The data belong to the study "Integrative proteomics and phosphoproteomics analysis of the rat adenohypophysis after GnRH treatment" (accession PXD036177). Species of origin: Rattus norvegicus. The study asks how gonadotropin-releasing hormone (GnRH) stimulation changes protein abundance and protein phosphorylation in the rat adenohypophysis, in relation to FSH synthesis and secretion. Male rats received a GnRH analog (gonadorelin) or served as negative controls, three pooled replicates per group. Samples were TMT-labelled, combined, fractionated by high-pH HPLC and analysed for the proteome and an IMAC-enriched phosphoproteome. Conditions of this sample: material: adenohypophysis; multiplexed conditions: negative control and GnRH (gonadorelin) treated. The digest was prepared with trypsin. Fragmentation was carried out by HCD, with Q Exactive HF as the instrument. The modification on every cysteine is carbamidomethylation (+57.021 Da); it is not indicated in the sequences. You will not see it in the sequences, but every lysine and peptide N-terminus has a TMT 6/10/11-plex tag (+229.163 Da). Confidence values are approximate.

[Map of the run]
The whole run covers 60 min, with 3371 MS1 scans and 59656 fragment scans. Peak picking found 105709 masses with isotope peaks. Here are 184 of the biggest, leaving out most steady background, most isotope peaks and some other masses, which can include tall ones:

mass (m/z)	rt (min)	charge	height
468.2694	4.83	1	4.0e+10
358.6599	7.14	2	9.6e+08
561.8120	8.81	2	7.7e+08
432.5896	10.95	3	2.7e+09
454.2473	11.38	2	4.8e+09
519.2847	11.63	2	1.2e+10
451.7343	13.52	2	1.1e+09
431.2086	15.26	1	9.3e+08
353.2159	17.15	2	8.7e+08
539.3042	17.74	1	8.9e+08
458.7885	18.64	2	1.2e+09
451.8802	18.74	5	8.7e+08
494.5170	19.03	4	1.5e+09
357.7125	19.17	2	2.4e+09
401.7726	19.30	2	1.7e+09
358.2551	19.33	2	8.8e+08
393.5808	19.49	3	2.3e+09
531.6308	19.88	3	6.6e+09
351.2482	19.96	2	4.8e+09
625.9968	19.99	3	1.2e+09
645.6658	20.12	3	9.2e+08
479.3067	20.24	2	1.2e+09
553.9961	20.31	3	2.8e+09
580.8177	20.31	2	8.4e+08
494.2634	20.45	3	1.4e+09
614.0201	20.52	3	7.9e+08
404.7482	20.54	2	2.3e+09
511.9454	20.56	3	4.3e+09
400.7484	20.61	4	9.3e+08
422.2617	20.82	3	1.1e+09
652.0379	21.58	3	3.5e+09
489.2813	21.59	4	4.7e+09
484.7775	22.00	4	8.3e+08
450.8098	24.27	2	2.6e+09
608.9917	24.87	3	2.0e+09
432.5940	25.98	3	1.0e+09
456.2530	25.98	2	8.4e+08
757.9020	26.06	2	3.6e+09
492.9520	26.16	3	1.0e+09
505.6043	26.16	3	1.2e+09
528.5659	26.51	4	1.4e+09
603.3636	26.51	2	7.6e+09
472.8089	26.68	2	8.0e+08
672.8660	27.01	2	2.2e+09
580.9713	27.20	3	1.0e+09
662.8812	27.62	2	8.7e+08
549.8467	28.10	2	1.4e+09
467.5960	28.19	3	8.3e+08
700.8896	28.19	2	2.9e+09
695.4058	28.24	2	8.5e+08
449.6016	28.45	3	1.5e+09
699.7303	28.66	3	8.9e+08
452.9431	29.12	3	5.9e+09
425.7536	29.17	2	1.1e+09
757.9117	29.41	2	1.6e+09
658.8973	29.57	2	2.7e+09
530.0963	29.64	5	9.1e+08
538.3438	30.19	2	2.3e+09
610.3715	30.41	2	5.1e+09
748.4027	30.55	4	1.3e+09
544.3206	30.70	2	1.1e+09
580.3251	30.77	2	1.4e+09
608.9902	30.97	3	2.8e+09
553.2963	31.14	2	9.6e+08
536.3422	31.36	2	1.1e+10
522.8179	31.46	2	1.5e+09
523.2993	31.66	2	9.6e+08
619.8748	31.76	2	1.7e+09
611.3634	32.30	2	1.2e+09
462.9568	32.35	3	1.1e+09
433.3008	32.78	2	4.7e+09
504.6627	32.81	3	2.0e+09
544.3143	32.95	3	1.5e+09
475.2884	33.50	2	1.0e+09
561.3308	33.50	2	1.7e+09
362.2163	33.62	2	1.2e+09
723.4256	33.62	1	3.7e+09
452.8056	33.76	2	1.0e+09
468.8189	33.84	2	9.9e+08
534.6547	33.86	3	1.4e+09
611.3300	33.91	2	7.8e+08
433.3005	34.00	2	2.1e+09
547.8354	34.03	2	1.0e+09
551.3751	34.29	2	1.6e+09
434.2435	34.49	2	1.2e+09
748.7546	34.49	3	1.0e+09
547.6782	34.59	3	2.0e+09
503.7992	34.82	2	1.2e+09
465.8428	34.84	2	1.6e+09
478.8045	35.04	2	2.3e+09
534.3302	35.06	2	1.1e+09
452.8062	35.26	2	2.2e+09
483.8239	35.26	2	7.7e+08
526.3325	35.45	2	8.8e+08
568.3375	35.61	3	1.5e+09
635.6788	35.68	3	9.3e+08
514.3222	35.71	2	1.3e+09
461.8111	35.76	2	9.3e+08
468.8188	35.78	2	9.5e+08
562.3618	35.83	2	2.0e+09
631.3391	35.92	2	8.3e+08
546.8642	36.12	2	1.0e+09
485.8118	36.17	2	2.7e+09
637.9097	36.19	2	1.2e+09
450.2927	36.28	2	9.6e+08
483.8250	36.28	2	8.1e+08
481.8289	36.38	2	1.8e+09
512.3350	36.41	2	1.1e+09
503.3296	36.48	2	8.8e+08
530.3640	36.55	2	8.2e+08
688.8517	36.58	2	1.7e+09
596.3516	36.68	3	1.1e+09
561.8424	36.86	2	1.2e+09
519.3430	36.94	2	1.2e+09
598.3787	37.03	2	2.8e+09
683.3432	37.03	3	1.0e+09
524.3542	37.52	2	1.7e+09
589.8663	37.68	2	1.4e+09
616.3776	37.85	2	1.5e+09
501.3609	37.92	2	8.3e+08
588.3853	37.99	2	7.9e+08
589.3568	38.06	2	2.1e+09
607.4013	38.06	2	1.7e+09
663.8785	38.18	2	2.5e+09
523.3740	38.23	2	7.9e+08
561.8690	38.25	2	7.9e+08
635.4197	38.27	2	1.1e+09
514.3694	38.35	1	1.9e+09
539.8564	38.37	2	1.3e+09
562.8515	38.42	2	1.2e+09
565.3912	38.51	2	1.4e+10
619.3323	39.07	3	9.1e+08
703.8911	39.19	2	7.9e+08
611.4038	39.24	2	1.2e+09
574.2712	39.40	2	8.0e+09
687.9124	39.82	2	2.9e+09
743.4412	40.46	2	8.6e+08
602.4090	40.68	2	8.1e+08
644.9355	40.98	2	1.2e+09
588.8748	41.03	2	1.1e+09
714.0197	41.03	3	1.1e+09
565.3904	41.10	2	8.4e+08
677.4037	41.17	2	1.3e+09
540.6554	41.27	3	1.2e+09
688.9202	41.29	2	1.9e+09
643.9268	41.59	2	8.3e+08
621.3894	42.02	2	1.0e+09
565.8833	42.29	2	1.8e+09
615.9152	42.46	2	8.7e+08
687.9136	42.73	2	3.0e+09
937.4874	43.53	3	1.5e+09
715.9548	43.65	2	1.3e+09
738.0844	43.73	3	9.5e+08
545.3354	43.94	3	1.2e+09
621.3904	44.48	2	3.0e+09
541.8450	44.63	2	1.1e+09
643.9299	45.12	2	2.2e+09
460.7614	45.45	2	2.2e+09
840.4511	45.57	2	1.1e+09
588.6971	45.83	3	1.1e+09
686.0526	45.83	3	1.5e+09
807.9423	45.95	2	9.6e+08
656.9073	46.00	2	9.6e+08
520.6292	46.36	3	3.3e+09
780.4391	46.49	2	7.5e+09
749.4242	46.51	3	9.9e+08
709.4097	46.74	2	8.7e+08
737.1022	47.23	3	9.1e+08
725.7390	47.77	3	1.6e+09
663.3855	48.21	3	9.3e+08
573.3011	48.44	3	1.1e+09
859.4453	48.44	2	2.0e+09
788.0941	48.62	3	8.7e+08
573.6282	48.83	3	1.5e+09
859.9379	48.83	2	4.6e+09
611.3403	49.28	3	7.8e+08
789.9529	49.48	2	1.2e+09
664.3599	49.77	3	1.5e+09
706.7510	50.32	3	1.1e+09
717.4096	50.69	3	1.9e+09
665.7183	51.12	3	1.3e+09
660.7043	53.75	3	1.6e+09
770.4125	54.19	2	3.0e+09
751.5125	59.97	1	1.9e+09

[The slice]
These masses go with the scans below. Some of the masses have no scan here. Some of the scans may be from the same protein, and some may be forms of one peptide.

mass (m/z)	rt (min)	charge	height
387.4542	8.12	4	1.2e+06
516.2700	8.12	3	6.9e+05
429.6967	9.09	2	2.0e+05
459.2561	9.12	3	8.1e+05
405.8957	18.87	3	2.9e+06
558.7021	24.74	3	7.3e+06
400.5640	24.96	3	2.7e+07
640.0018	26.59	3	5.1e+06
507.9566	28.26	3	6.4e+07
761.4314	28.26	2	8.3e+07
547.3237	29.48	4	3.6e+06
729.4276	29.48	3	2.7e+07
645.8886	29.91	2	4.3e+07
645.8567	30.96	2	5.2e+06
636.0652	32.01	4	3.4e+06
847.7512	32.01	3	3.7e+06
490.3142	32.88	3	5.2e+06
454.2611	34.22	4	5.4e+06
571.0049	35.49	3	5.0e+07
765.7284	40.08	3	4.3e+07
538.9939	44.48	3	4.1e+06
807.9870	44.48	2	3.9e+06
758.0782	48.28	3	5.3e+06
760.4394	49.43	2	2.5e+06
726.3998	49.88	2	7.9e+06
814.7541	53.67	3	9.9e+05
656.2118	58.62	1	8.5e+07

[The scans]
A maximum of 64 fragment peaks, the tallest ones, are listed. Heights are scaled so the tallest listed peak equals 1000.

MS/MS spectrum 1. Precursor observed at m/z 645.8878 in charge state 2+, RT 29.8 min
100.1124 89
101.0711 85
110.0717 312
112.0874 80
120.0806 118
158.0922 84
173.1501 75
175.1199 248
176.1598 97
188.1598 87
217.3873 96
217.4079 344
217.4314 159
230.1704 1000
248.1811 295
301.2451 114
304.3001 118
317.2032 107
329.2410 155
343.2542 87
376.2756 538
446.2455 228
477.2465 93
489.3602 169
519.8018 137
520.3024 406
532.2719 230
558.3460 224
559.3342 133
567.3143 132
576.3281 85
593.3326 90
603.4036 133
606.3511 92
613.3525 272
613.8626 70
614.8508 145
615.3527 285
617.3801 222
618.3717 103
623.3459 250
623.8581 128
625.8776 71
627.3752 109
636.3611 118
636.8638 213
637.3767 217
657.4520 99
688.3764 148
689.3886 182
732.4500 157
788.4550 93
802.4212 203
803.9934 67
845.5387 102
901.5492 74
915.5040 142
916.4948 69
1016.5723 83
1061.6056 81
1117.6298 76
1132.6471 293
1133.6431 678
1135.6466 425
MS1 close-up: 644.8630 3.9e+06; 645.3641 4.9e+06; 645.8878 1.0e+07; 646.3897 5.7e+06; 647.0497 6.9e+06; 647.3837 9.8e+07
Matched peaks:
376.2756,y1
489.3602,y2
603.4036,y3
732.4500,y4
845.5387,y5
317.2032,b1
446.2455,b2
559.3342,b3
688.3764,b4
802.4212,b5
915.5040,b6
637.3767,parent-NH3++
230.1704,cleaved tag
Putative peptide: SELENIK
ID confidence: moderate, 80%
Could also be: SEIENIK, very low, 15%
These differ only by I and L, which have the same mass.
Protein: Sphingosine-1-phosphate lyase 1 (Sgpl1, Q8CHN6) (or a close relative)

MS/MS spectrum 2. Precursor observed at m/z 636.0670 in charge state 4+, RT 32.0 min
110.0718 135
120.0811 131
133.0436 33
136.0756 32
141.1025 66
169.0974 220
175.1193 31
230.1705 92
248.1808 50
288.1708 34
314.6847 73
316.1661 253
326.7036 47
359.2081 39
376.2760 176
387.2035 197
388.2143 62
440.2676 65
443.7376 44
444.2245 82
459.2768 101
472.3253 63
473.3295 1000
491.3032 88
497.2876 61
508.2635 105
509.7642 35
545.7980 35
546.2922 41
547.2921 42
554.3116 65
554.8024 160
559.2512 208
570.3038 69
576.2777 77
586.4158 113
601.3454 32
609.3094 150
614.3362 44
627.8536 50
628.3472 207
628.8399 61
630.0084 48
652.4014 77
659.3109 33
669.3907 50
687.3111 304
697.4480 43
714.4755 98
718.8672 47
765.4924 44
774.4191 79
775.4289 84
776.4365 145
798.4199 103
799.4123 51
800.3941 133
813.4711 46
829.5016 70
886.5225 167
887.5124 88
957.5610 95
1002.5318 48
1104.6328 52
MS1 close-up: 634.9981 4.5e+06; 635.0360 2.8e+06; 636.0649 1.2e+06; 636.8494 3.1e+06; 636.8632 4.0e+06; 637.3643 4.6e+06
Matched peaks:
376.2760,y1
776.4365,y5
718.8672,y11++
570.3038,b3
798.4199,b5
110.0718,imm H
120.0811,imm F
133.0436,imm C(cam)
136.0756,imm Y
230.1705,cleaved tag
Putative peptide: NPEVEFCGYTTTHPSESK
ID confidence: high, 90%
Could also be: none found
Protein: DNA-directed RNA polymerases I and III subunit RPAC2 (Polr1d, A0A8I6AK96)
Looks chimeric with: TSELNLDQFHDK/3 at m/z 635.68, with y2 491.3032, b3 547.2921, b5 774.4191, y4 775.4289, b7 1002.5318

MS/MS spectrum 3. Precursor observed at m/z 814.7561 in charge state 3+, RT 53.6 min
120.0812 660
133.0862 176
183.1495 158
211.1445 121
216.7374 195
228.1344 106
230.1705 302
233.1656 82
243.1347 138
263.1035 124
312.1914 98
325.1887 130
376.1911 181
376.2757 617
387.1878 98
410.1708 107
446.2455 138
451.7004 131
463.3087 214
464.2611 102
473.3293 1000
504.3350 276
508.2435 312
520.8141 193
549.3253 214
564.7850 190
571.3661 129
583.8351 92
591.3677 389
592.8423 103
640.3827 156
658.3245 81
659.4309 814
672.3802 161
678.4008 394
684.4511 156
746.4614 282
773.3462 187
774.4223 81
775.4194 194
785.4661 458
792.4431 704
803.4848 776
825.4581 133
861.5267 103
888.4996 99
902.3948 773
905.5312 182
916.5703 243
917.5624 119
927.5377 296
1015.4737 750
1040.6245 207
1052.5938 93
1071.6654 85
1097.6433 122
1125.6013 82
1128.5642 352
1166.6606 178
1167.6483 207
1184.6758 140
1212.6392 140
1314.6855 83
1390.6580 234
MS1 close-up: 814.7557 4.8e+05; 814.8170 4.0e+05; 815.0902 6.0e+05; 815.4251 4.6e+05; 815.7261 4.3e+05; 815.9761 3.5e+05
Matched peaks:
376.2757,y1
504.3350,y2
591.3677,y3
678.4008,y4
792.4431,y5
905.5312,y6
1052.5938,y7
1314.6855,y9
446.2455,b2
658.3245,b4
773.3462,b5
902.3948,b6
1015.4737,b7
1128.5642,b8
1390.6580,b10
775.4194,y5-NH3
888.4996,y6-NH3
410.1708,internal-FDF
120.0812,imm F
230.1705,cleaved tag
Putative peptide: SEPDDELLFDFLNSSQK
ID confidence: very high, 99%
Could also be: none found
Protein: Golgin subfamily A member 5 (Golga5, Q3ZU82)
Looks chimeric with: EVLLENLGSLEVLGSPVSK/3 at m/z 814.48, with y2 463.3087, b3 571.3661, y4 659.4309, b4 684.4511, y5 746.4614, y6 803.4848, y7 916.5703, b6 927.5377, b7 1040.6245, b8 1097.6433, b9 1184.6758

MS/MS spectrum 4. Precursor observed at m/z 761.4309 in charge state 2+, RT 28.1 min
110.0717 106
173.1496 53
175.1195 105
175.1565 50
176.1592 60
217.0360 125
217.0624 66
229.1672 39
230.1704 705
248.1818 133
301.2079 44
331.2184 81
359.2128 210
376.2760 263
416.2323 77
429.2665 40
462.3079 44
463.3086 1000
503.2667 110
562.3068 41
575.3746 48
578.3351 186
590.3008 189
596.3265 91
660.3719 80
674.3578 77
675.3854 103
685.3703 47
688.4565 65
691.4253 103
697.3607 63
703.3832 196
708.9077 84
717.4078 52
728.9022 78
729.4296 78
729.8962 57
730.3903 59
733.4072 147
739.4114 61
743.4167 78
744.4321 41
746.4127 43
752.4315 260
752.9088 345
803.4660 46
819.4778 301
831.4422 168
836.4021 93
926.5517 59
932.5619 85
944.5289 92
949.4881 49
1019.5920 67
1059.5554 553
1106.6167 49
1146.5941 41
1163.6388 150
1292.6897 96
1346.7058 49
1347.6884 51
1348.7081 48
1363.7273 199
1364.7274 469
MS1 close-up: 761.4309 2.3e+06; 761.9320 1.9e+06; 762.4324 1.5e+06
Matched peaks:
376.2760,y1
463.3086,y2
578.3351,y3
691.4253,y4
819.4778,y6
932.5619,y7
1019.5920,y8
1106.6167,y9
1163.6388,y10
359.2128,b1
416.2323,b2
503.2667,b3
590.3008,b4
703.3832,b5
831.4422,b7
944.5289,b8
1059.5554,b9
1146.5941,b10
685.3703,b5-H2O
331.2184,a1
562.3068,a4
675.3854,a5
752.4315,parent-H2O++
752.9088,parent-NH3++
230.1704,cleaved tag
Putative peptide: EGSSIGAIDSK
ID confidence: very high, 99%
Could also be: none found
Protein: Citrate synthase, mitochondrial (Cs, Q8VHF5)

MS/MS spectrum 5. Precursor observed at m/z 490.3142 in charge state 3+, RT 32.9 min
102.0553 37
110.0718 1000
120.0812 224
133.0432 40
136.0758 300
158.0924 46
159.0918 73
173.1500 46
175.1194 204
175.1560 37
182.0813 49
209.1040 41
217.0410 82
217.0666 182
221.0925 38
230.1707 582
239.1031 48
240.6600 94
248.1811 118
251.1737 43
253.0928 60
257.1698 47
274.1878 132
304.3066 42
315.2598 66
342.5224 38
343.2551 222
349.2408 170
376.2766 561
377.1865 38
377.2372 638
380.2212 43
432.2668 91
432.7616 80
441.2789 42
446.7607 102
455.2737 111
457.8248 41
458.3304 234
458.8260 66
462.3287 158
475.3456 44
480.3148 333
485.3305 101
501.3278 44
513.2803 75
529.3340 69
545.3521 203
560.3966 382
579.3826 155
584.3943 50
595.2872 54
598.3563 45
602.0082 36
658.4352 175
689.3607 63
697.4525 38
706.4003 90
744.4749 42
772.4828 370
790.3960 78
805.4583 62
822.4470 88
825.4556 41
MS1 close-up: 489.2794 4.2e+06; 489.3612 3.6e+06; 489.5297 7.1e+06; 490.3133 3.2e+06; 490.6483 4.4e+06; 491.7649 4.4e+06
Matched peaks:
376.2766,y1
560.3966,y3
697.4525,y4
432.2668,b2
545.3521,b3
658.4352,b4
772.4828,b5
455.2737,b6++
446.7607,b6-NH3++
110.0718,imm H
230.1707,cleaved tag
Putative peptide: TTLLNHALK
ID confidence: very high, 99%
Could also be: none found
Protein: Origin recognition complex subunit 4 (Orc4, Q6P9Z8)

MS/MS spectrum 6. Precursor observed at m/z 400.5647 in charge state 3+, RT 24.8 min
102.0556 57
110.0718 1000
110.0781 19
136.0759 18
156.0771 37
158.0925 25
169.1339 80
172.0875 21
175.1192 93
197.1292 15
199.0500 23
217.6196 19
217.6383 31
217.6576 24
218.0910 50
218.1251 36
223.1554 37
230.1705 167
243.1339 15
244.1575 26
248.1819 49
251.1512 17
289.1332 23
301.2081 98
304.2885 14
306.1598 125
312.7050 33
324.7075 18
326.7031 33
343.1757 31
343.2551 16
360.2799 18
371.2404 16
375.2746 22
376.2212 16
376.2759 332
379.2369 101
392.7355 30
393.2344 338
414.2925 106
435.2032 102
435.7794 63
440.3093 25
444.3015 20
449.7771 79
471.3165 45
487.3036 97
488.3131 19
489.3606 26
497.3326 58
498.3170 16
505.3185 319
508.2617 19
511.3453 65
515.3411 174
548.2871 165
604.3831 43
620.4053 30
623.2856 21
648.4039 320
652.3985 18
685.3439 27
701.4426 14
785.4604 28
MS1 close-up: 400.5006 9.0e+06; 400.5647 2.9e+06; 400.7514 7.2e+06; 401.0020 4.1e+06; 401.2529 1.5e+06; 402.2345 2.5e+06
Matched peaks:
175.1192,y1
306.1598,y2
435.2032,y3
548.2871,y4
685.3439,y5
343.1757,y5++
301.2081,b1
414.2925,b2
515.3411,b3
652.3985,b4
326.7031,b4++
158.0925,y1-NH3
289.1332,y2-NH3
497.3326,b3-H2O
223.1554,internal-HL-CO
243.1339,internal-LE
251.1512,internal-HL
102.0556,imm E
110.0718,imm H
230.1705,cleaved tag
Putative peptide: ALTHLEMR
ID confidence: very high, 99%
Could also be: none found
Protein: Metastasis-associated gene family, member 2 (Mta2, B2GV01)

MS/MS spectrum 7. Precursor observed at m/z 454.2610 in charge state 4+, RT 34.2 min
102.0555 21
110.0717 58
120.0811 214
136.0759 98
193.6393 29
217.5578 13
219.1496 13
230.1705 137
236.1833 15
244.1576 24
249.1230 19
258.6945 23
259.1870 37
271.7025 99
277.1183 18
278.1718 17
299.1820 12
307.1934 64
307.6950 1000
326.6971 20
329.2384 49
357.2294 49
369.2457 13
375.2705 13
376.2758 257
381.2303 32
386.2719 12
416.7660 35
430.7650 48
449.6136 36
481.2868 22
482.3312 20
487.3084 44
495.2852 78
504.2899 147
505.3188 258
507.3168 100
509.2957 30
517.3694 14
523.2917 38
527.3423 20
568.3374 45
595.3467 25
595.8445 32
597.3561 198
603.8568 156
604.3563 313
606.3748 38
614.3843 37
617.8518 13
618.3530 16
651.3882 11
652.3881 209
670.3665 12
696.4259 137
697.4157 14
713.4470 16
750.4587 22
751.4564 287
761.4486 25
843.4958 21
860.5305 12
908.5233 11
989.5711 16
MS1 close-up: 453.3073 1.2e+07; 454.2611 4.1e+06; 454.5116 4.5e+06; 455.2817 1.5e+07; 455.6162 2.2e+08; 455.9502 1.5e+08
Matched peaks:
376.2758,y1
507.3168,y2
606.3748,y3
329.2384,b1
527.3423,b3
761.4486,b5
381.2303,b5++
908.5233,b6
523.2917,b7++
110.0717,imm H
120.0811,imm F
136.0759,imm Y
230.1705,cleaved tag
Putative peptide: VPTPHFHYVMK
ID confidence: very high, 99%
Could also be: none found
Protein: Ectonucleotide pyrophosphatase/phosphodiesterase family member 5 (Enpp5, P84039)

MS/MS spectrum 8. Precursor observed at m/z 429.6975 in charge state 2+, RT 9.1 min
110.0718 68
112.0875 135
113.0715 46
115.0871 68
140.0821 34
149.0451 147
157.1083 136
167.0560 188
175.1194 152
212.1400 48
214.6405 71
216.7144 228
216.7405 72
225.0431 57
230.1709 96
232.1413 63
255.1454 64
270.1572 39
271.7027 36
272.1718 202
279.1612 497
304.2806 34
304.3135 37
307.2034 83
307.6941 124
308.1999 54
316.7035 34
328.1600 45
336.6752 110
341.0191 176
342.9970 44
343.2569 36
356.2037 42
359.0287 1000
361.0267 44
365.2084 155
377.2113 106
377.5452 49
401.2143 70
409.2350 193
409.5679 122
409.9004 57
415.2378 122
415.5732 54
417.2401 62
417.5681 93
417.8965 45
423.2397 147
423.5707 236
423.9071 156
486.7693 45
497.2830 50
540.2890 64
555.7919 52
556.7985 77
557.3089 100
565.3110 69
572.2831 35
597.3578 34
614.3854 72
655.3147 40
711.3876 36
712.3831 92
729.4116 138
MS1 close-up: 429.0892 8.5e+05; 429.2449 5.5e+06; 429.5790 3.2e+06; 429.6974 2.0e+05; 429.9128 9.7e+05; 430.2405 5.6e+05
Matched peaks: none
Putative peptide: no peptide assigned

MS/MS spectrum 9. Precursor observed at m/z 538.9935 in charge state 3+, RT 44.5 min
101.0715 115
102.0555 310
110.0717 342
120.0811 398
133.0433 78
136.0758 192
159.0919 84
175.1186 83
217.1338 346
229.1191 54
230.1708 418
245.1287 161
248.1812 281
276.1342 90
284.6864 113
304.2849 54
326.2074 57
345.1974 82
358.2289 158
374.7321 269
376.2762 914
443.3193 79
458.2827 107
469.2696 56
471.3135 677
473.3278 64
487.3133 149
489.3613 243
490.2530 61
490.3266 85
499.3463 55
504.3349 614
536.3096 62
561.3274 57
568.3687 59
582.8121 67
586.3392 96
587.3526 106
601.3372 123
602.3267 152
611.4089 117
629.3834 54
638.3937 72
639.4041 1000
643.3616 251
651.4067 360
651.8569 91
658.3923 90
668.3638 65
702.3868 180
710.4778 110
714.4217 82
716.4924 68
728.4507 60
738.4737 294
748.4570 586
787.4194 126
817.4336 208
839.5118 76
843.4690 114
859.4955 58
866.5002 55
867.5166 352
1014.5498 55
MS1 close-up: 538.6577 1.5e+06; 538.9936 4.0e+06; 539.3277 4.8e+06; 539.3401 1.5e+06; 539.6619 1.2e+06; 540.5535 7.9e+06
Matched peaks:
376.2762,y1
504.3349,y2
651.4067,y3
326.2074,y3++
748.4570,y4
374.7321,y4++
358.2289,b2
471.3135,b3
568.3687,b4
639.4041,b5
738.4737,b6
867.5166,b7
487.3133,y2-NH3
859.4955,y5-H2O
443.3193,a3
611.4089,a5
710.4778,a6
217.1338,internal-PF-CO
229.1191,internal-VE
245.1287,internal-PF
276.1342,internal-FQ
101.0715,imm Q
102.0555,imm E
120.0811,imm F
230.1708,cleaved tag
Putative peptide: GALPAVEPFQK
ID confidence: very high, 99%
Could also be: none found
Protein: DNA-directed RNA polymerases I and III subunit RPAC2 (Polr1d, A0A8I6AK96)

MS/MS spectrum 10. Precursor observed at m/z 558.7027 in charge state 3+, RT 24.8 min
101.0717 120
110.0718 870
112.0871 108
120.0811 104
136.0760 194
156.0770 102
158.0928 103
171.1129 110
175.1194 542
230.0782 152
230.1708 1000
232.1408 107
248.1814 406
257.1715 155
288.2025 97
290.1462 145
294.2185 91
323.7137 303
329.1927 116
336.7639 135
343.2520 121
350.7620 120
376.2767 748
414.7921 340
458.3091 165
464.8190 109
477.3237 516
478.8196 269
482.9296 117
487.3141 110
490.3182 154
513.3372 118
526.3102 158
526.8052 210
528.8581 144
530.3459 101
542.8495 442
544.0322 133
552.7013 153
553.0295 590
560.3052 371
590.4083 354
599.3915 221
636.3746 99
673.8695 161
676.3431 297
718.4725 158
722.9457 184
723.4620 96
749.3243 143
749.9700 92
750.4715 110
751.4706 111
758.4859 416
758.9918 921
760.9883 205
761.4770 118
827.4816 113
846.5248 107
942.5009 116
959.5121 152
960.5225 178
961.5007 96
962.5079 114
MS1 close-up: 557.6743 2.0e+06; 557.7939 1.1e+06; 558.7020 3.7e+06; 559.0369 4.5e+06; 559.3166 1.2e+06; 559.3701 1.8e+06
Matched peaks:
376.2767,y1
477.3237,y2
590.4083,y3
718.4725,y4
846.5248,y5
294.2185,b1++
350.7620,b2++
414.7921,b3++
478.8196,b4++
542.8495,b5++
599.3915,b6++
552.7013,parent-H2O+++
553.0295,parent-NH3+++
101.0717,imm Q
230.1708,cleaved tag
Putative peptide: KIQQQLTK
ID confidence: very high, 99%
Could also be: none found
Protein: Sphingosine-1-phosphate lyase 1 (Sgpl1, Q8CHN6)

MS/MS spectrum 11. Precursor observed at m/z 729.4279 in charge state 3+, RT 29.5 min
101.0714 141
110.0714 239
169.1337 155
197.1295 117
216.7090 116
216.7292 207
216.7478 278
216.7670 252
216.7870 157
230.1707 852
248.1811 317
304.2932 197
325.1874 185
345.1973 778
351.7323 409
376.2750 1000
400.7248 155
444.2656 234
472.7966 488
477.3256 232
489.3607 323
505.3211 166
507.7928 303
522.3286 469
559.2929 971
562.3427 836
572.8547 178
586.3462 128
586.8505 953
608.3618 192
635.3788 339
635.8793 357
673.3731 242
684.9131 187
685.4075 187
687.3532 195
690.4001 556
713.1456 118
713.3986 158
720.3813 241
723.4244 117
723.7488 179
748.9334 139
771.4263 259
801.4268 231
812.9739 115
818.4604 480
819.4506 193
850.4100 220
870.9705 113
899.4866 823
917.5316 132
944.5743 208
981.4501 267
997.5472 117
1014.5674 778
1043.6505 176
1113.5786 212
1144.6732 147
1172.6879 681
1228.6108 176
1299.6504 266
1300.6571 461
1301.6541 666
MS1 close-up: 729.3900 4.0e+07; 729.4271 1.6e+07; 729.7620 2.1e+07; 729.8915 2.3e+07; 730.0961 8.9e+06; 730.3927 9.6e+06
Matched peaks:
376.2750,y1
505.3211,y2
562.3427,y3
690.4001,y4
818.4604,y5
917.5316,y6
1014.5674,y7
507.7928,y7++
351.7323,b2++
944.5743,b4
472.7966,b4++
1043.6505,b5
522.3286,b5++
1172.6879,b6
586.8505,b6++
635.3788,b7++
684.9131,b8++
748.9334,b9++
812.9739,b10++
673.3731,y4-NH3
801.4268,y5-NH3
400.7248,y5-H2O++
997.5472,y7-NH3
723.4244,parent-H2O+++
723.7488,parent-NH3+++
169.1337,internal-PV-CO
197.1295,internal-PV
325.1874,internal-PVQ
101.0714,imm Q
230.1707,cleaved tag
635.8793,b7++ isotope
Putative peptide: KDIEVEPVQQGEK
ID confidence: very high, 98%
Could also be: none found
Protein: Rho-associated protein kinase 1 (Rock1, Q63644)

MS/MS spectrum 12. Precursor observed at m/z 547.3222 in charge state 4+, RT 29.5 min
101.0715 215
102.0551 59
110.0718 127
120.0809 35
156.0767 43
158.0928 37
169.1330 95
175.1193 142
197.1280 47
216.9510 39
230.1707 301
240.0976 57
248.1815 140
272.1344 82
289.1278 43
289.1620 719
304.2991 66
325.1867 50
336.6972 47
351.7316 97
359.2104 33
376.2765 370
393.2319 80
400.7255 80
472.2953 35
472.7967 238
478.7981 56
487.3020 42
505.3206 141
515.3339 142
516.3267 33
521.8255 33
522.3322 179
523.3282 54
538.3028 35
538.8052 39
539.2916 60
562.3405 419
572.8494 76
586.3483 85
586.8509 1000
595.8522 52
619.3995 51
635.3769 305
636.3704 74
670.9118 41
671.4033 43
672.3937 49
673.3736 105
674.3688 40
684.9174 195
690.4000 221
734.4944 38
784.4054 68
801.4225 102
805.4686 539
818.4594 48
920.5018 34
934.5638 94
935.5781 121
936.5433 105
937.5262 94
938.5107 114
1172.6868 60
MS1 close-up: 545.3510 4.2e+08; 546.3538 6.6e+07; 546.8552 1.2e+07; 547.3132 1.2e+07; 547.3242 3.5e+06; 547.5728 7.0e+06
The same neutral mass as scan 11, in a different charge state and at about the same time. Shared peaks include that scan's b6++, b7++, b8++, y1, y2, y3, y4 and y5.
Matched peaks:
376.2765,y1
505.3206,y2
562.3405,y3
690.4000,y4
818.4594,y5
351.7316,b2++
472.7967,b4++
522.3322,b5++
1172.6868,b6
586.8509,b6++
635.3769,b7++
684.9174,b8++
672.3937,y4-H2O
673.3736,y4-NH3
336.6972,y4-H2O++
400.7255,y5-H2O++
169.1330,internal-PV-CO
197.1280,internal-PV
325.1867,internal-PVQ
101.0715,imm Q
102.0551,imm E
230.1707,cleaved tag
Putative peptide: KDIEVEPVQQGEK
ID confidence: very high, 99%
Could also be: none found
Protein: Rho-associated protein kinase 1 (Rock1, Q63644)

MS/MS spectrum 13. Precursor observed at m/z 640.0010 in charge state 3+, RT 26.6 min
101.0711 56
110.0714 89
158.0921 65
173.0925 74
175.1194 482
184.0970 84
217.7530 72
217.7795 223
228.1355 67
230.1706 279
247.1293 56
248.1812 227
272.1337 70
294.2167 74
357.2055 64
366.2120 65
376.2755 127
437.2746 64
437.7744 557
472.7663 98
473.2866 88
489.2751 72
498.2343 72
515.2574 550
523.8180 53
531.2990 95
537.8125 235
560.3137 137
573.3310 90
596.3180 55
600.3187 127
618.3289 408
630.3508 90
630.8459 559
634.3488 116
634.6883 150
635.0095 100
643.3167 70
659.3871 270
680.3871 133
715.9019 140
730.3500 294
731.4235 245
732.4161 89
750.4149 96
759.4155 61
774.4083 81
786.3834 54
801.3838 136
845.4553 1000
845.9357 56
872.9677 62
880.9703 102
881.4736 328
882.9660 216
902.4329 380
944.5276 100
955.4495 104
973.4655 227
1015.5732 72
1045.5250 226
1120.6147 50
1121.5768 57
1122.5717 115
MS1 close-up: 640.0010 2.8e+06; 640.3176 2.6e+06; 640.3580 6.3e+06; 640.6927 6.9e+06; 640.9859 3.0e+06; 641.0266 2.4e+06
Matched peaks:
175.1194,y1
515.2574,y5
643.3167,y6
730.3500,y7
801.3838,y8
902.4329,y9
973.4655,y10
531.2990,b3
618.3289,b4
845.4553,b6
944.5276,b7
1015.5732,b8
158.0921,y1-NH3
272.1337,y2-H2O
498.2343,y5-NH3
600.3187,b4-H2O
173.0925,internal-AT
228.1355,internal-LN
101.0711,imm Q
230.1706,cleaved tag
Putative peptide: ATESLNVATASQPGADR picked at isotope +1
ID confidence: very high, 99%
Could also be: none found
Protein: RB binding protein 6, ubiquitin ligase (Rbbp6, A0ABK0LEQ4)

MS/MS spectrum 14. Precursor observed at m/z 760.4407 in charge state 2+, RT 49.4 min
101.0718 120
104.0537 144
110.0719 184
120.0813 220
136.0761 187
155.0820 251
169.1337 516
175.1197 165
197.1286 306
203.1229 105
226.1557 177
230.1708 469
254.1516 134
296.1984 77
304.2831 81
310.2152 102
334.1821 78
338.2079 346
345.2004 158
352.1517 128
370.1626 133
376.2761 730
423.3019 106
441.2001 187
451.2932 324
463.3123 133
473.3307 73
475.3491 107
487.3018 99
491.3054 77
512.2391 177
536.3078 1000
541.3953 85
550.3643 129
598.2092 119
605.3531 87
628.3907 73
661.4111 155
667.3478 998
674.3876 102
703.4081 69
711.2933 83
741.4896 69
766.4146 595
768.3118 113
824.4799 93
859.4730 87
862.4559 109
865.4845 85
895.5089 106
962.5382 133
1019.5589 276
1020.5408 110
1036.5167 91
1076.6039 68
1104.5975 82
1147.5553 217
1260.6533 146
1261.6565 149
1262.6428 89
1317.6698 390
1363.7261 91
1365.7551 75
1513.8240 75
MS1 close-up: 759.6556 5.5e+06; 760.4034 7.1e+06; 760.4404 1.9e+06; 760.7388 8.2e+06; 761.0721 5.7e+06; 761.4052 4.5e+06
Matched peaks:
175.1197,y1
487.3018,y4
1076.6039,y9
345.2004,b1
628.3907,b4
101.0718,imm Q
136.0761,imm Y
230.1708,cleaved tag
Putative peptide: DVALLYEALQR
ID confidence: high, 90%
Could also be: none found
Protein: Exocyst complex component 3-like 2 (Exoc3l2, A0ABK0LK26)

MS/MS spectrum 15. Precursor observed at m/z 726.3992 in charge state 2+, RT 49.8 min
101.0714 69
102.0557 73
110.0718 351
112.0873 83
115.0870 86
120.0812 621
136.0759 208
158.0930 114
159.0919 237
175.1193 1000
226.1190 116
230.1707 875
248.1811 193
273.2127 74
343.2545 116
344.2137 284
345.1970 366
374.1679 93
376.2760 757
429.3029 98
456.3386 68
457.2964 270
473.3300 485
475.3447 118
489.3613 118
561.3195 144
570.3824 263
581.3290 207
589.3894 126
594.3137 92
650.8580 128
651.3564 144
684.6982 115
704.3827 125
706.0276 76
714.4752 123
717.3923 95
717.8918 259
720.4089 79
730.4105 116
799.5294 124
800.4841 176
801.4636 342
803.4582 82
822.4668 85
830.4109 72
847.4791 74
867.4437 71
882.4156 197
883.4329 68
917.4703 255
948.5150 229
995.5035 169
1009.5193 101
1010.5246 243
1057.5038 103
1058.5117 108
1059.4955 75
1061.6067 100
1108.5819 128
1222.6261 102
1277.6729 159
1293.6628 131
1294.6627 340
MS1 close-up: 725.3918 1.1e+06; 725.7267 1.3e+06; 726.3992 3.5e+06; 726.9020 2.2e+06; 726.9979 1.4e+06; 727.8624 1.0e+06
Matched peaks:
175.1193,y1
651.3564,y5
882.4156,y7
995.5035,y8
1108.5819,y9
344.2137,b1
457.2964,b2
570.3824,b3
730.4105,b4
801.4636,b5
948.5150,b6
1061.6067,b7
1277.6729,b9
158.0930,y1-NH3
374.1679,y3-NH3
704.3827,y6-H2O
429.3029,a2
717.3923,parent-H2O++
717.8918,parent-NH3++
112.0873,imm R-NH3
120.0812,imm F
230.1707,cleaved tag
Putative peptide: NLICAFLTDR
ID confidence: very high, 99%
Could also be: none found
Protein: Rho-associated protein kinase 1 (Rock1, Q63644) (or a close relative)

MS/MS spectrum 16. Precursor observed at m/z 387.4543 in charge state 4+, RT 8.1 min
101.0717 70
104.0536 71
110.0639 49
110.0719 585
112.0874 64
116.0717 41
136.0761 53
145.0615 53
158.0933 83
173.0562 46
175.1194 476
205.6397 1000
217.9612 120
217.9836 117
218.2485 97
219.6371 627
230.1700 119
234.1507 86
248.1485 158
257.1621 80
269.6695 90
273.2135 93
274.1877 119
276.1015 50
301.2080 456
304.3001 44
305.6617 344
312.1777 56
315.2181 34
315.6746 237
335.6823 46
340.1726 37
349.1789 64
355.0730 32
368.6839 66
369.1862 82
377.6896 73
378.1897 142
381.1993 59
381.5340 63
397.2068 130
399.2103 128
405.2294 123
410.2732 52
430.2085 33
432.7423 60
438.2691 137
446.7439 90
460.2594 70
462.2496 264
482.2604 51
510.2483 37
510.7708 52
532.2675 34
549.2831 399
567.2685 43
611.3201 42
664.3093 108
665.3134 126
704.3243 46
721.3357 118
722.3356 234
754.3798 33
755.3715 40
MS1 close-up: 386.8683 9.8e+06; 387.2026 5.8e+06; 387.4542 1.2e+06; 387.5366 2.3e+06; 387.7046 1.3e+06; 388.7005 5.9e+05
Matched peaks:
175.1194,y1
312.1777,y2
399.2103,y3
315.6746,b3++
397.2068,b4++
446.7439,b5++
482.2604,b6++
510.7708,b7++
158.0933,y1-NH3
381.1993,y3-H2O
510.2483,y4-NH3
567.2685,y5-NH3
369.1862,y7-NH3++
101.0717,imm Q
110.0719,imm H
112.0874,imm R-NH3
136.0761,imm Y
230.1700,cleaved tag
Putative peptide: REDYVAGQSHR
ID confidence: very high, 99%
Could also be: none found
Protein: RB binding protein 6, ubiquitin ligase (Rbbp6, A0ABK0LEQ4)

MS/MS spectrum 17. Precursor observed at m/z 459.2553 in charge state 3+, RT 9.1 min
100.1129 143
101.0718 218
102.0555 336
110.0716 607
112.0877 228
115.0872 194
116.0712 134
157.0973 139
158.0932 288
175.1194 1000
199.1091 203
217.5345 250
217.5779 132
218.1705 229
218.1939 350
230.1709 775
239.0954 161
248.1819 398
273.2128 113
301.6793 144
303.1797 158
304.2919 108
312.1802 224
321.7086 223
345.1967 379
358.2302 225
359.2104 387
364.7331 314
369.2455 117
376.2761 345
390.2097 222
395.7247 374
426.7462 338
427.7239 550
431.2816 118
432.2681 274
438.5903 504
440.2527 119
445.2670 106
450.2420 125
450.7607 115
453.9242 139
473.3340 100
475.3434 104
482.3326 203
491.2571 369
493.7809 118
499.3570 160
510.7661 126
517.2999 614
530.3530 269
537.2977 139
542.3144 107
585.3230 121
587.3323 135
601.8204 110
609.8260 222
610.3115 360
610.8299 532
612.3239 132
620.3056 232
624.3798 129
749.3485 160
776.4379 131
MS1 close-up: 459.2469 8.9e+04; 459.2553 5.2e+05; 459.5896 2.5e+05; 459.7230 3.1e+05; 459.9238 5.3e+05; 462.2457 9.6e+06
Matched peaks:
175.1194,y1
303.1797,y2
390.2097,y3
491.2571,y4
620.3056,y5
749.3485,y6
499.3570,b2
493.7809,b6++
537.2977,b7++
158.0932,y1-NH3
482.3326,b2-NH3
101.0718,imm Q
102.0555,imm E
112.0877,imm R-NH3
230.1709,cleaved tag
Putative peptide: RLQEETSQR
ID confidence: very high, 99%
Could also be: none found
Protein: Pleckstrin homology-like domain, family B, member 2 (Phldb2, D4A779)

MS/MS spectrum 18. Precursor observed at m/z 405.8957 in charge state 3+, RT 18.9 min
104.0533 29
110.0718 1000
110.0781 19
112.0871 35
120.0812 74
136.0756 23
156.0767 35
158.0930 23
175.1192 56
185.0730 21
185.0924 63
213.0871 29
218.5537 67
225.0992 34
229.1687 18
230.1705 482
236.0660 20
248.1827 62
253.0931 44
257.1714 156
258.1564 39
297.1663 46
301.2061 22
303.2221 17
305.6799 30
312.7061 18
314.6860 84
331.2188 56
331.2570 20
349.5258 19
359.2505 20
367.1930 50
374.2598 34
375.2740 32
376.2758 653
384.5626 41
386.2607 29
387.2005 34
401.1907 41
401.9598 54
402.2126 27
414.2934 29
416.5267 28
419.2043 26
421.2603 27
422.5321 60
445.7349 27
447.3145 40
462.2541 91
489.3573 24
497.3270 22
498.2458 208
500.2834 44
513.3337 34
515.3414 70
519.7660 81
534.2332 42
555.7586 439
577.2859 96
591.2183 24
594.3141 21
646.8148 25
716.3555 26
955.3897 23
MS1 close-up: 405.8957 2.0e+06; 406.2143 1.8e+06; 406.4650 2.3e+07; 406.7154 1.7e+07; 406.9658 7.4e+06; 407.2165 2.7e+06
Against scan 6, the neutral mass is about 15.99 Da heavier. Shared peaks include that scan's b1, b2, b3 and y1.
Matched peaks:
175.1192,y1
301.2061,b1
414.2934,b2
515.3414,b3
158.0930,y1-NH3
258.1564,y2-CH4SO
387.2005,y3-CH4SO
500.2834,y4-CH4SO
497.3270,b3-H2O
384.5626,parent-CH4SO+++
104.0533,imm M
110.0718,imm H
112.0871,imm R-NH3
230.1705,cleaved tag
Putative peptide: ALTHLEM(ox)R
ID confidence: high, 90%
Could also be: none found
Protein: Metastasis-associated gene family, member 2 (Mta2, B2GV01)

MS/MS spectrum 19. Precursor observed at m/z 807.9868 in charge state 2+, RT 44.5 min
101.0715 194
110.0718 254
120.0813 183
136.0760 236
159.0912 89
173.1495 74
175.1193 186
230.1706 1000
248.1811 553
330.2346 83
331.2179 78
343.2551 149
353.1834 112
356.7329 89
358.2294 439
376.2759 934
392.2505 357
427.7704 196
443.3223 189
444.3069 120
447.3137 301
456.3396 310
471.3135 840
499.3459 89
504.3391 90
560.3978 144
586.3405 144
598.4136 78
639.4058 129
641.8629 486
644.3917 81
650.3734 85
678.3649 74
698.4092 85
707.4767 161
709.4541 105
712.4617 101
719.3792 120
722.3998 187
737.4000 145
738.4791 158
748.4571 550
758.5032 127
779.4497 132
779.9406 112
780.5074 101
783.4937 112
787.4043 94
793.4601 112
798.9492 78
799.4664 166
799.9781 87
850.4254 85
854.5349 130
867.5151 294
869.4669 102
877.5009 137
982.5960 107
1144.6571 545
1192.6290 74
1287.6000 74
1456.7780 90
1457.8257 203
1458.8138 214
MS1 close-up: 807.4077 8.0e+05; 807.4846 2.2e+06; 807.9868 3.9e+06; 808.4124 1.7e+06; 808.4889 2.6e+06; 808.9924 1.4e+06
The same neutral mass as scan 9, at another charge and at about the same time. The peaks in common include that scan's b2, b3, b5, b6, b7, y1, y2 and y4.
Matched peaks:
376.2759,y1
504.3391,y2
748.4571,y4
877.5009,y5
1144.6571,y8
358.2294,b2
471.3135,b3
639.4058,b5
738.4791,b6
867.5151,b7
330.2346,a2
443.3223,a3
799.4664,parent-NH3++
101.0715,imm Q
120.0813,imm F
230.1706,cleaved tag
Putative peptide: GALPAVEPFQK
ID confidence: very high, 99%
Could also be: none found
Protein: DNA-directed RNA polymerases I and III subunit RPAC2 (Polr1d, A0A8I6AK96)

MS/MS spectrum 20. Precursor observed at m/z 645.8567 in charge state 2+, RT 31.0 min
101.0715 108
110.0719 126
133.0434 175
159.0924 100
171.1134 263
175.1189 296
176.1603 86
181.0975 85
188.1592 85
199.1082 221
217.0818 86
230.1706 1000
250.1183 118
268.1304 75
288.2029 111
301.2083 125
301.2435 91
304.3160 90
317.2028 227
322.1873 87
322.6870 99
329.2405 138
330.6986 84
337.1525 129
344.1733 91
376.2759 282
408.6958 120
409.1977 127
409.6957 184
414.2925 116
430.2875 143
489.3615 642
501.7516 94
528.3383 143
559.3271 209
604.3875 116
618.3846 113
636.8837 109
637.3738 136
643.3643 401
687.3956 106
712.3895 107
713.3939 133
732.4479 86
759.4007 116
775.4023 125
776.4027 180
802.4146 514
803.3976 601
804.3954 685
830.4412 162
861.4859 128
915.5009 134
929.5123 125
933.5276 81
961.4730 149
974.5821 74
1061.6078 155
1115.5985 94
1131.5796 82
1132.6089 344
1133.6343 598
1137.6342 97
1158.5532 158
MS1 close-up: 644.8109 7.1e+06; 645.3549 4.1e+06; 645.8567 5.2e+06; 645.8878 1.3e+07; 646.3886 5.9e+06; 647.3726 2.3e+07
Matched peaks:
175.1189,y1
961.4730,y8
329.2405,b1
528.3383,b3
759.4007,b5
830.4412,b6
929.5123,b7
1115.5985,b8
344.1733,y2-NH3
408.6958,y7-NH3++
301.2435,a1
101.0715,imm Q
133.0434,imm C(cam)
159.0924,imm W
230.1706,cleaved tag
409.1977,y7-NH3++ isotope
Putative peptide: VQACAAVWR picked at isotope +1
ID confidence: moderate, 75%
Could also be: something else, very low, 25%
Protein: EARP and GARP complex-interacting protein 1 (Eipr1, Q5PPK9), if the peptide is right

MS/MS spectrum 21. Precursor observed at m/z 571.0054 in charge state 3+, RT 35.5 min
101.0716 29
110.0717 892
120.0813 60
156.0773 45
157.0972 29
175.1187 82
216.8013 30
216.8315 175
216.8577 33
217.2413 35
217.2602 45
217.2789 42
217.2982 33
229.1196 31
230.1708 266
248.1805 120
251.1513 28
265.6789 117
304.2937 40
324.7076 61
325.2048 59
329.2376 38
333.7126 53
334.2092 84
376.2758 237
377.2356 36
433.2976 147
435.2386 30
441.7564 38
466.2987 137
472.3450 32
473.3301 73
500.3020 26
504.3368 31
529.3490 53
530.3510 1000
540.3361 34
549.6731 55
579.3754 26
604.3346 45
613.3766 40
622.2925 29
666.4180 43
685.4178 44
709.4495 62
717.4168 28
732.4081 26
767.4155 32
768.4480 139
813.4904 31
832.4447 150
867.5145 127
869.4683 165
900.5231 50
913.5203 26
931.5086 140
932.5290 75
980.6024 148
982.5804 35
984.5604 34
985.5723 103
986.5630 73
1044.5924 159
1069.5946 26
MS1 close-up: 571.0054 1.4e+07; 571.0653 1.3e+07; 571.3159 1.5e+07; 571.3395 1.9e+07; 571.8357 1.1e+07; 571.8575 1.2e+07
Matched peaks:
376.2758,y1
433.2976,y2
530.3510,y3
265.6789,y3++
334.2092,y4++
604.3346,b3
717.4168,b4
832.4447,b5
931.5086,b6
1044.5924,b7
540.3361,b3-CH4SO
768.4480,b5-CH4SO
867.5145,b6-CH4SO
980.6024,b7-CH4SO
549.6731,parent-CH4SO+++
229.1196,internal-ID
251.1513,internal-LH
101.0716,imm Q
110.0717,imm H
230.1708,cleaved tag
Putative peptide: QM(ox)VIDVLHPGK
ID confidence: very high, 99%
Could also be: none found
Protein: Small ribosomal subunit protein eS24 (Rps24, P62850)

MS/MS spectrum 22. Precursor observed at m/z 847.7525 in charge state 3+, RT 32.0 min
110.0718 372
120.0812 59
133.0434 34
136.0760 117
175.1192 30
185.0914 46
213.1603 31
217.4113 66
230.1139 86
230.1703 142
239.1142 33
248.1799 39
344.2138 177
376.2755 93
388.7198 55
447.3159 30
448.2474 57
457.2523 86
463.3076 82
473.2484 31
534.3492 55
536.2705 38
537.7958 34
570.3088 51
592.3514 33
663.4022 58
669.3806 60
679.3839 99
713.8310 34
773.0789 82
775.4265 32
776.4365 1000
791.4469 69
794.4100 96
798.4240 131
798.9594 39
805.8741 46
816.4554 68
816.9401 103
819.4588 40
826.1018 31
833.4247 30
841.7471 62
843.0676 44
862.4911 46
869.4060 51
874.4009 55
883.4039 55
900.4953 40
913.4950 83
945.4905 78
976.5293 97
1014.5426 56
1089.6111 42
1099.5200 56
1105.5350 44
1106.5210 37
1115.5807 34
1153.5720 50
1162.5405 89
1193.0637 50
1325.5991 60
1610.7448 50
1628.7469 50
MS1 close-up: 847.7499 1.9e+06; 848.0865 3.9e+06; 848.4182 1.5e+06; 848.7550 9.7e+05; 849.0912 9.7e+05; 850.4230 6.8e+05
Same neutral mass as scan 2, at another charge and at about the same time. Shared peaks include that scan's b3, b5, y1 and y5.
Matched peaks:
376.2755,y1
463.3076,y2
592.3514,y3
679.3839,y4
776.4365,y5
388.7198,y5++
913.4950,y6
457.2523,y6++
1014.5426,y7
1115.5807,y8
1099.5200,y17++
344.2138,b1
570.3088,b3
669.3806,b4
798.4240,b5
945.4905,b6
1162.5405,b8
1325.5991,b9
1628.7469,b12
883.4039,b13++
448.2474,y6-H2O++
1610.7448,b12-H2O
874.4009,b13-H2O++
841.7471,parent-H2O+++
185.0914,internal-PS
239.1142,internal-TH
110.0718,imm H
120.0812,imm F
133.0434,imm C(cam)
136.0760,imm Y
230.1703,cleaved tag
Putative peptide: NPEVEFCGYTTTHPSESK
ID confidence: very high, 99%
Could also be: none found
Protein: DNA-directed RNA polymerases I and III subunit RPAC2 (Polr1d, A0A8I6AK96)

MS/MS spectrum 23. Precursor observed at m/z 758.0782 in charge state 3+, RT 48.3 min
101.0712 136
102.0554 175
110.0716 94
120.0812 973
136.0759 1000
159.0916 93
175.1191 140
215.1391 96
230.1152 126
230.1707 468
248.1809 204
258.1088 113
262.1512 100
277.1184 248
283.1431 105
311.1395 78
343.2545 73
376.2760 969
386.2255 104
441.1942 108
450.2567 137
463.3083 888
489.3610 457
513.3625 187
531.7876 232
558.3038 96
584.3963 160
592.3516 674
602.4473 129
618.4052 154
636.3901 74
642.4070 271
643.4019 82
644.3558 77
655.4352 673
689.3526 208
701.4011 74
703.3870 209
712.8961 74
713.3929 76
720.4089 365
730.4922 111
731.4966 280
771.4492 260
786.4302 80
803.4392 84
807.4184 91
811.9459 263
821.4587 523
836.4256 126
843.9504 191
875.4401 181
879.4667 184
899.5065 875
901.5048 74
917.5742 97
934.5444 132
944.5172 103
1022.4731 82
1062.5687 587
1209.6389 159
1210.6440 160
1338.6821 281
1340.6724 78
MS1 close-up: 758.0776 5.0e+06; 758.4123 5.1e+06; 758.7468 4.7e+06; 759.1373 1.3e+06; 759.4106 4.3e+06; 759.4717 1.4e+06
Matched peaks:
376.2760,y1
463.3083,y2
592.3516,y3
720.4089,y4
821.4587,y5
934.5444,y6
1210.6440,y8
513.3625,b3
642.4070,b4
771.4492,b5
899.5065,b6
1062.5687,b7
1209.6389,b8
1338.6821,b9
703.3870,y4-NH3
215.1391,internal-LT
230.1152,internal-TQ
258.1088,internal-EQ
277.1184,internal-FE
283.1431,internal-YF-CO
311.1395,internal-YF
101.0712,imm Q
102.0554,imm E
120.0812,imm F
136.0759,imm Y
230.1707,cleaved tag
Putative peptide: GILEEQYFELTQESK
ID confidence: very high, 99%
Could also be: none found
Protein: Rho-associated protein kinase 1 (Rock1, Q63644)

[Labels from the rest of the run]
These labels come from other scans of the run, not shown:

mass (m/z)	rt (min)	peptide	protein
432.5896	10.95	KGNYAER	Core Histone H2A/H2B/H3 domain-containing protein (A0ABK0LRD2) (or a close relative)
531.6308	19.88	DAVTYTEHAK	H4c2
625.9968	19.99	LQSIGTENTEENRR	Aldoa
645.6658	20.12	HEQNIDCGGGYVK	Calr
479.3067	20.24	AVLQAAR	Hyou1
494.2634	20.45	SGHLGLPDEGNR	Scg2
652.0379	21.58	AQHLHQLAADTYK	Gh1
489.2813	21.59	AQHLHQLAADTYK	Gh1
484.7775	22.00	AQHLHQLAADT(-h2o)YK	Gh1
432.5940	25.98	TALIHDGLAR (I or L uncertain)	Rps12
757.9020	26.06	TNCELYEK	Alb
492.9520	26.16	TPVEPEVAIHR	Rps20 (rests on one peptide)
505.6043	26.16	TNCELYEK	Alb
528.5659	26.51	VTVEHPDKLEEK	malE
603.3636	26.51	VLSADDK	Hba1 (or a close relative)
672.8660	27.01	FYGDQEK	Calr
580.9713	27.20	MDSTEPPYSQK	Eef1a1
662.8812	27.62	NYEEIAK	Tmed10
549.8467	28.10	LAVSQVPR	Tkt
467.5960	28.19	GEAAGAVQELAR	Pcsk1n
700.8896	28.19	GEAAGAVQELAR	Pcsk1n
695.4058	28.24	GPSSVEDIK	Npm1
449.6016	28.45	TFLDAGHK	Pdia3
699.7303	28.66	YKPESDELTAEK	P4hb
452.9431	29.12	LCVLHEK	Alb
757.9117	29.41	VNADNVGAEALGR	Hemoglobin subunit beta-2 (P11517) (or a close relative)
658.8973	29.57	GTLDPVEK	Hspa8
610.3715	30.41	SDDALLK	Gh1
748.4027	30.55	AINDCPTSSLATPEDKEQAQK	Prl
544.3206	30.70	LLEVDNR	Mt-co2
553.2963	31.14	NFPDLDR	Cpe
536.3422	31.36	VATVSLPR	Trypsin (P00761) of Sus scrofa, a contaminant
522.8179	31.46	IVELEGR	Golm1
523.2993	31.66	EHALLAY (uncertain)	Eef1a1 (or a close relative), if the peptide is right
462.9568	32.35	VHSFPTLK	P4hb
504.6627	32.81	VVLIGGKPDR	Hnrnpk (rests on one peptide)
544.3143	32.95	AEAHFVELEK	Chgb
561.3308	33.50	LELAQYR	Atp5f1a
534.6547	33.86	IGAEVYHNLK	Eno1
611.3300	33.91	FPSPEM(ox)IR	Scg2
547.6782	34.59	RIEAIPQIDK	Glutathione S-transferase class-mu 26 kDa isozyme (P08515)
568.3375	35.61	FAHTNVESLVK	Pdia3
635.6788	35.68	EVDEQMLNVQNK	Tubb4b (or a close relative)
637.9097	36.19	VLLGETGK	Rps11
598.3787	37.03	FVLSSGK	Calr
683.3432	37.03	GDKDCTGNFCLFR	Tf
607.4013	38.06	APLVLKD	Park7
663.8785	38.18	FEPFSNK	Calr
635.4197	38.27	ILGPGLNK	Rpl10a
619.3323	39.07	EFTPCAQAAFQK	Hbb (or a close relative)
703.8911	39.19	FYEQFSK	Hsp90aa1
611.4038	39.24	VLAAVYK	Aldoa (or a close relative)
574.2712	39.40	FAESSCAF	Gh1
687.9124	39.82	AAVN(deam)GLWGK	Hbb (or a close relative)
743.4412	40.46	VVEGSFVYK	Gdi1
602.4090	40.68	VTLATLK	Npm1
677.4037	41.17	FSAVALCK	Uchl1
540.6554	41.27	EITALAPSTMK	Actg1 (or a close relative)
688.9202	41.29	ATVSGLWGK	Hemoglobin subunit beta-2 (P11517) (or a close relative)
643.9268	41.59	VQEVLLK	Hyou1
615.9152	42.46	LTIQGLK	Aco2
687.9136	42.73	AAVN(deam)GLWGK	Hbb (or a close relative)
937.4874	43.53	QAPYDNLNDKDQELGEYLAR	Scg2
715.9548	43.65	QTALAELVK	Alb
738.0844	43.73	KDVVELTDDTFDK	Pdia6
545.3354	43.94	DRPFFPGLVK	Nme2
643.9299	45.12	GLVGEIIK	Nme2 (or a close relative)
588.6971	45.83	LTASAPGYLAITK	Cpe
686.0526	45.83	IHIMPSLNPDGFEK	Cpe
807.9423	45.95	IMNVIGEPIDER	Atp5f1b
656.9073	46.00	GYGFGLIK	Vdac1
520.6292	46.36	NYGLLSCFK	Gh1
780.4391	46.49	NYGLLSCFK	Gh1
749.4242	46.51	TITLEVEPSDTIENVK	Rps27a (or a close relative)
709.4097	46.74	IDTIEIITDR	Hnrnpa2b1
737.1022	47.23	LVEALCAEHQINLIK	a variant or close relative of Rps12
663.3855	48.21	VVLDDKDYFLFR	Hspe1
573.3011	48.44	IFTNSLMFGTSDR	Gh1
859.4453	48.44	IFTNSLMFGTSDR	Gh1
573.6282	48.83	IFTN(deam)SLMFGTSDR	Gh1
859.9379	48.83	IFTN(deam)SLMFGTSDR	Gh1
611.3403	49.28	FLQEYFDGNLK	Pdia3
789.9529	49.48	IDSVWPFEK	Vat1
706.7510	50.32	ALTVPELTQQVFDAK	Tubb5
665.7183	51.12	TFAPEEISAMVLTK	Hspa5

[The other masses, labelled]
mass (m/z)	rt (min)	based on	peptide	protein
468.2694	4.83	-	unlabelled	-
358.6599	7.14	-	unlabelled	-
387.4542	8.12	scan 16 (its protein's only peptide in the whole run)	REDYVAGQSHR	Rbbp6 (rests on one peptide)
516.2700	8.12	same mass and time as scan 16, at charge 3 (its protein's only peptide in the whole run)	REDYVAGQSHR	Rbbp6 (rests on one peptide)
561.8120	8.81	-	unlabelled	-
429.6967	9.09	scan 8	unlabelled	-
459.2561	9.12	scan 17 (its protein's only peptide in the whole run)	RLQEETSQR	Phldb2 (rests on one peptide)
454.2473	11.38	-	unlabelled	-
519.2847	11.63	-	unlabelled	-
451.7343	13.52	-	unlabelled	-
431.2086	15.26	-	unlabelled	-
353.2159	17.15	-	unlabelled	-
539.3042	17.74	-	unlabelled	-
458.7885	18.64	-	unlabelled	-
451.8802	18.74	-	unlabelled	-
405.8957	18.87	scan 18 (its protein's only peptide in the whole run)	ALTHLEM(ox)R	Mta2 (rests on one peptide)
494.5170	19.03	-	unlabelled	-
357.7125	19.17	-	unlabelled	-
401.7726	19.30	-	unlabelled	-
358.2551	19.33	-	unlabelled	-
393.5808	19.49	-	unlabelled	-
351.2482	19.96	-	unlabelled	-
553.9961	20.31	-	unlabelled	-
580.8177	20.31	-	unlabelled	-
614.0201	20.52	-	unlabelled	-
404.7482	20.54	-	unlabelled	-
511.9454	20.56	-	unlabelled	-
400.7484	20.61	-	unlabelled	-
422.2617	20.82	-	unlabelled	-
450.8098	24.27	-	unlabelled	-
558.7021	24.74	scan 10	KIQQQLTK	Sgpl1
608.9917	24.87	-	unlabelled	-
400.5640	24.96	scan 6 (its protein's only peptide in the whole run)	ALTHLEMR	Mta2 (rests on one peptide)
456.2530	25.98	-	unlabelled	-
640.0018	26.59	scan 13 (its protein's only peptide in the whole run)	ATESLNVATASQPGADR picked at isotope +1	Rbbp6 (rests on one peptide)
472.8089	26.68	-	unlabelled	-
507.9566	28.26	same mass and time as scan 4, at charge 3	EGSSIGAIDSK	Cs
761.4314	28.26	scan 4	EGSSIGAIDSK	Cs
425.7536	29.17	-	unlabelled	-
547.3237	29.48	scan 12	KDIEVEPVQQGEK	Rock1
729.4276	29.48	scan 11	KDIEVEPVQQGEK	Rock1
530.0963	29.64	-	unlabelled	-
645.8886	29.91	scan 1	SELENIK (I or L uncertain)	Sgpl1 (or a close relative)
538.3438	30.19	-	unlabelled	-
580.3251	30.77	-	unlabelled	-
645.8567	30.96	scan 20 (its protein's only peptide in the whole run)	VQACAAVWR picked at isotope +1 (uncertain)	Eipr1, if the peptide is right (rests on one peptide)
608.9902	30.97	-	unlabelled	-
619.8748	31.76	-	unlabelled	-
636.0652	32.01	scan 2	NPEVEFCGYTTTHPSESK	Polr1d
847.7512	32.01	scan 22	NPEVEFCGYTTTHPSESK	Polr1d
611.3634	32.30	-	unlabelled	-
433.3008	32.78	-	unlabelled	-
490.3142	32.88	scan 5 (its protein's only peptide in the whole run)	TTLLNHALK	Orc4 (rests on one peptide)
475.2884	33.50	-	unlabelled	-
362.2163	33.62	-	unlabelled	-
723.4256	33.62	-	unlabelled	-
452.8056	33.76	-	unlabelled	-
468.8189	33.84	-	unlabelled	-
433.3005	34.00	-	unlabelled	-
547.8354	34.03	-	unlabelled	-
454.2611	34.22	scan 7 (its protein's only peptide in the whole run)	VPTPHFHYVMK	Enpp5 (rests on one peptide)
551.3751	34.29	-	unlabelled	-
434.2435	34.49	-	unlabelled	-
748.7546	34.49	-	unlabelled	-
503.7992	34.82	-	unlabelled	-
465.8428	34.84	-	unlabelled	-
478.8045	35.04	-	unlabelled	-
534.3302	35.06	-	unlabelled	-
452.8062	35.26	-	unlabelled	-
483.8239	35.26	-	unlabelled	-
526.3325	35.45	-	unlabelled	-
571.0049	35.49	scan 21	QM(ox)VIDVLHPGK	Rps24
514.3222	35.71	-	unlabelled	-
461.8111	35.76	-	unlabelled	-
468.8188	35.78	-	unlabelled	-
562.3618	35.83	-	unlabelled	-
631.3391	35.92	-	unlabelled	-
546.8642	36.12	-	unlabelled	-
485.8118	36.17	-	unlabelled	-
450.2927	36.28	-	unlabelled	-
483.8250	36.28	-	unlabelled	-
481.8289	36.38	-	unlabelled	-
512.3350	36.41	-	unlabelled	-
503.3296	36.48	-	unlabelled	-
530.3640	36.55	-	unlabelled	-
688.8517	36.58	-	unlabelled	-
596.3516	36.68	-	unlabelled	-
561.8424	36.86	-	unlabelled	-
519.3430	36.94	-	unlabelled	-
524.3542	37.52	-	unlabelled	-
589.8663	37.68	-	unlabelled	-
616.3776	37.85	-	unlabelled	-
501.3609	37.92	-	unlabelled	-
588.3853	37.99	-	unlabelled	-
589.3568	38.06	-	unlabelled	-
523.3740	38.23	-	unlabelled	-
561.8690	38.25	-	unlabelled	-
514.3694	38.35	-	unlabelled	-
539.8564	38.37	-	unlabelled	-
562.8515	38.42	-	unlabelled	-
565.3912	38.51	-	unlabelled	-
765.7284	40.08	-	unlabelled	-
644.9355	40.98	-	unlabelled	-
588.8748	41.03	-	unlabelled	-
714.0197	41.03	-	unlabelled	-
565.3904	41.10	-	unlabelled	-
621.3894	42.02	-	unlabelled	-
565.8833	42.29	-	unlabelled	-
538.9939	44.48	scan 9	GALPAVEPFQK	Polr1d
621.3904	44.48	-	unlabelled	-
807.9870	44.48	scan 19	GALPAVEPFQK	Polr1d
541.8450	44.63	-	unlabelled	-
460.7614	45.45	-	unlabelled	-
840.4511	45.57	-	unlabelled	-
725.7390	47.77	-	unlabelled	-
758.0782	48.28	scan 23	GILEEQYFELTQESK	Rock1
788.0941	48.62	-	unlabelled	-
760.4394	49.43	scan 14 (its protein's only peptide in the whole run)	DVALLYEALQR	Exoc3l2 (rests on one peptide)
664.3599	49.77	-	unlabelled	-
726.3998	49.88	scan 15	NLICAFLTDR	Rock1 (or a close relative)
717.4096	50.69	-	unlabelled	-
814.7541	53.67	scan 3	SEPDDELLFDFLNSSQK	Golga5
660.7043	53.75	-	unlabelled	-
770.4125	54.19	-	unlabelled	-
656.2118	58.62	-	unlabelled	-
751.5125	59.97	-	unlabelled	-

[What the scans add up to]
- Scans 1 and 10: 2 peptides of Sphingosine-1-phosphate lyase 1 (Sgpl1, Q8CHN6). These scans cover residues 87-94 and 432-438 of its 568 residues. 1 of the peptides could also come from a close relative.
- Scans 2, 9, 19 and 22: 2 peptides of DNA-directed RNA polymerases I and III subunit RPAC2 (Polr1d, A0A8I6AK96). These scans cover residues 62-79 and 88-98 of its 133 residues.
- Scans 11, 12, 15 and 23: 3 peptides of Rho-associated protein kinase 1 (Rock1, Q63644). These scans cover residues 311-320, 907-921 and 1223-1235 of its 1369 residues. 1 of the peptides could also come from a close relative.
- Scans 13 and 16: 2 peptides of RB binding protein 6, ubiquitin ligase (Rbbp6, A0ABK0LEQ4). These scans cover residues 919-929 and 1710-1726 of its 1827 residues.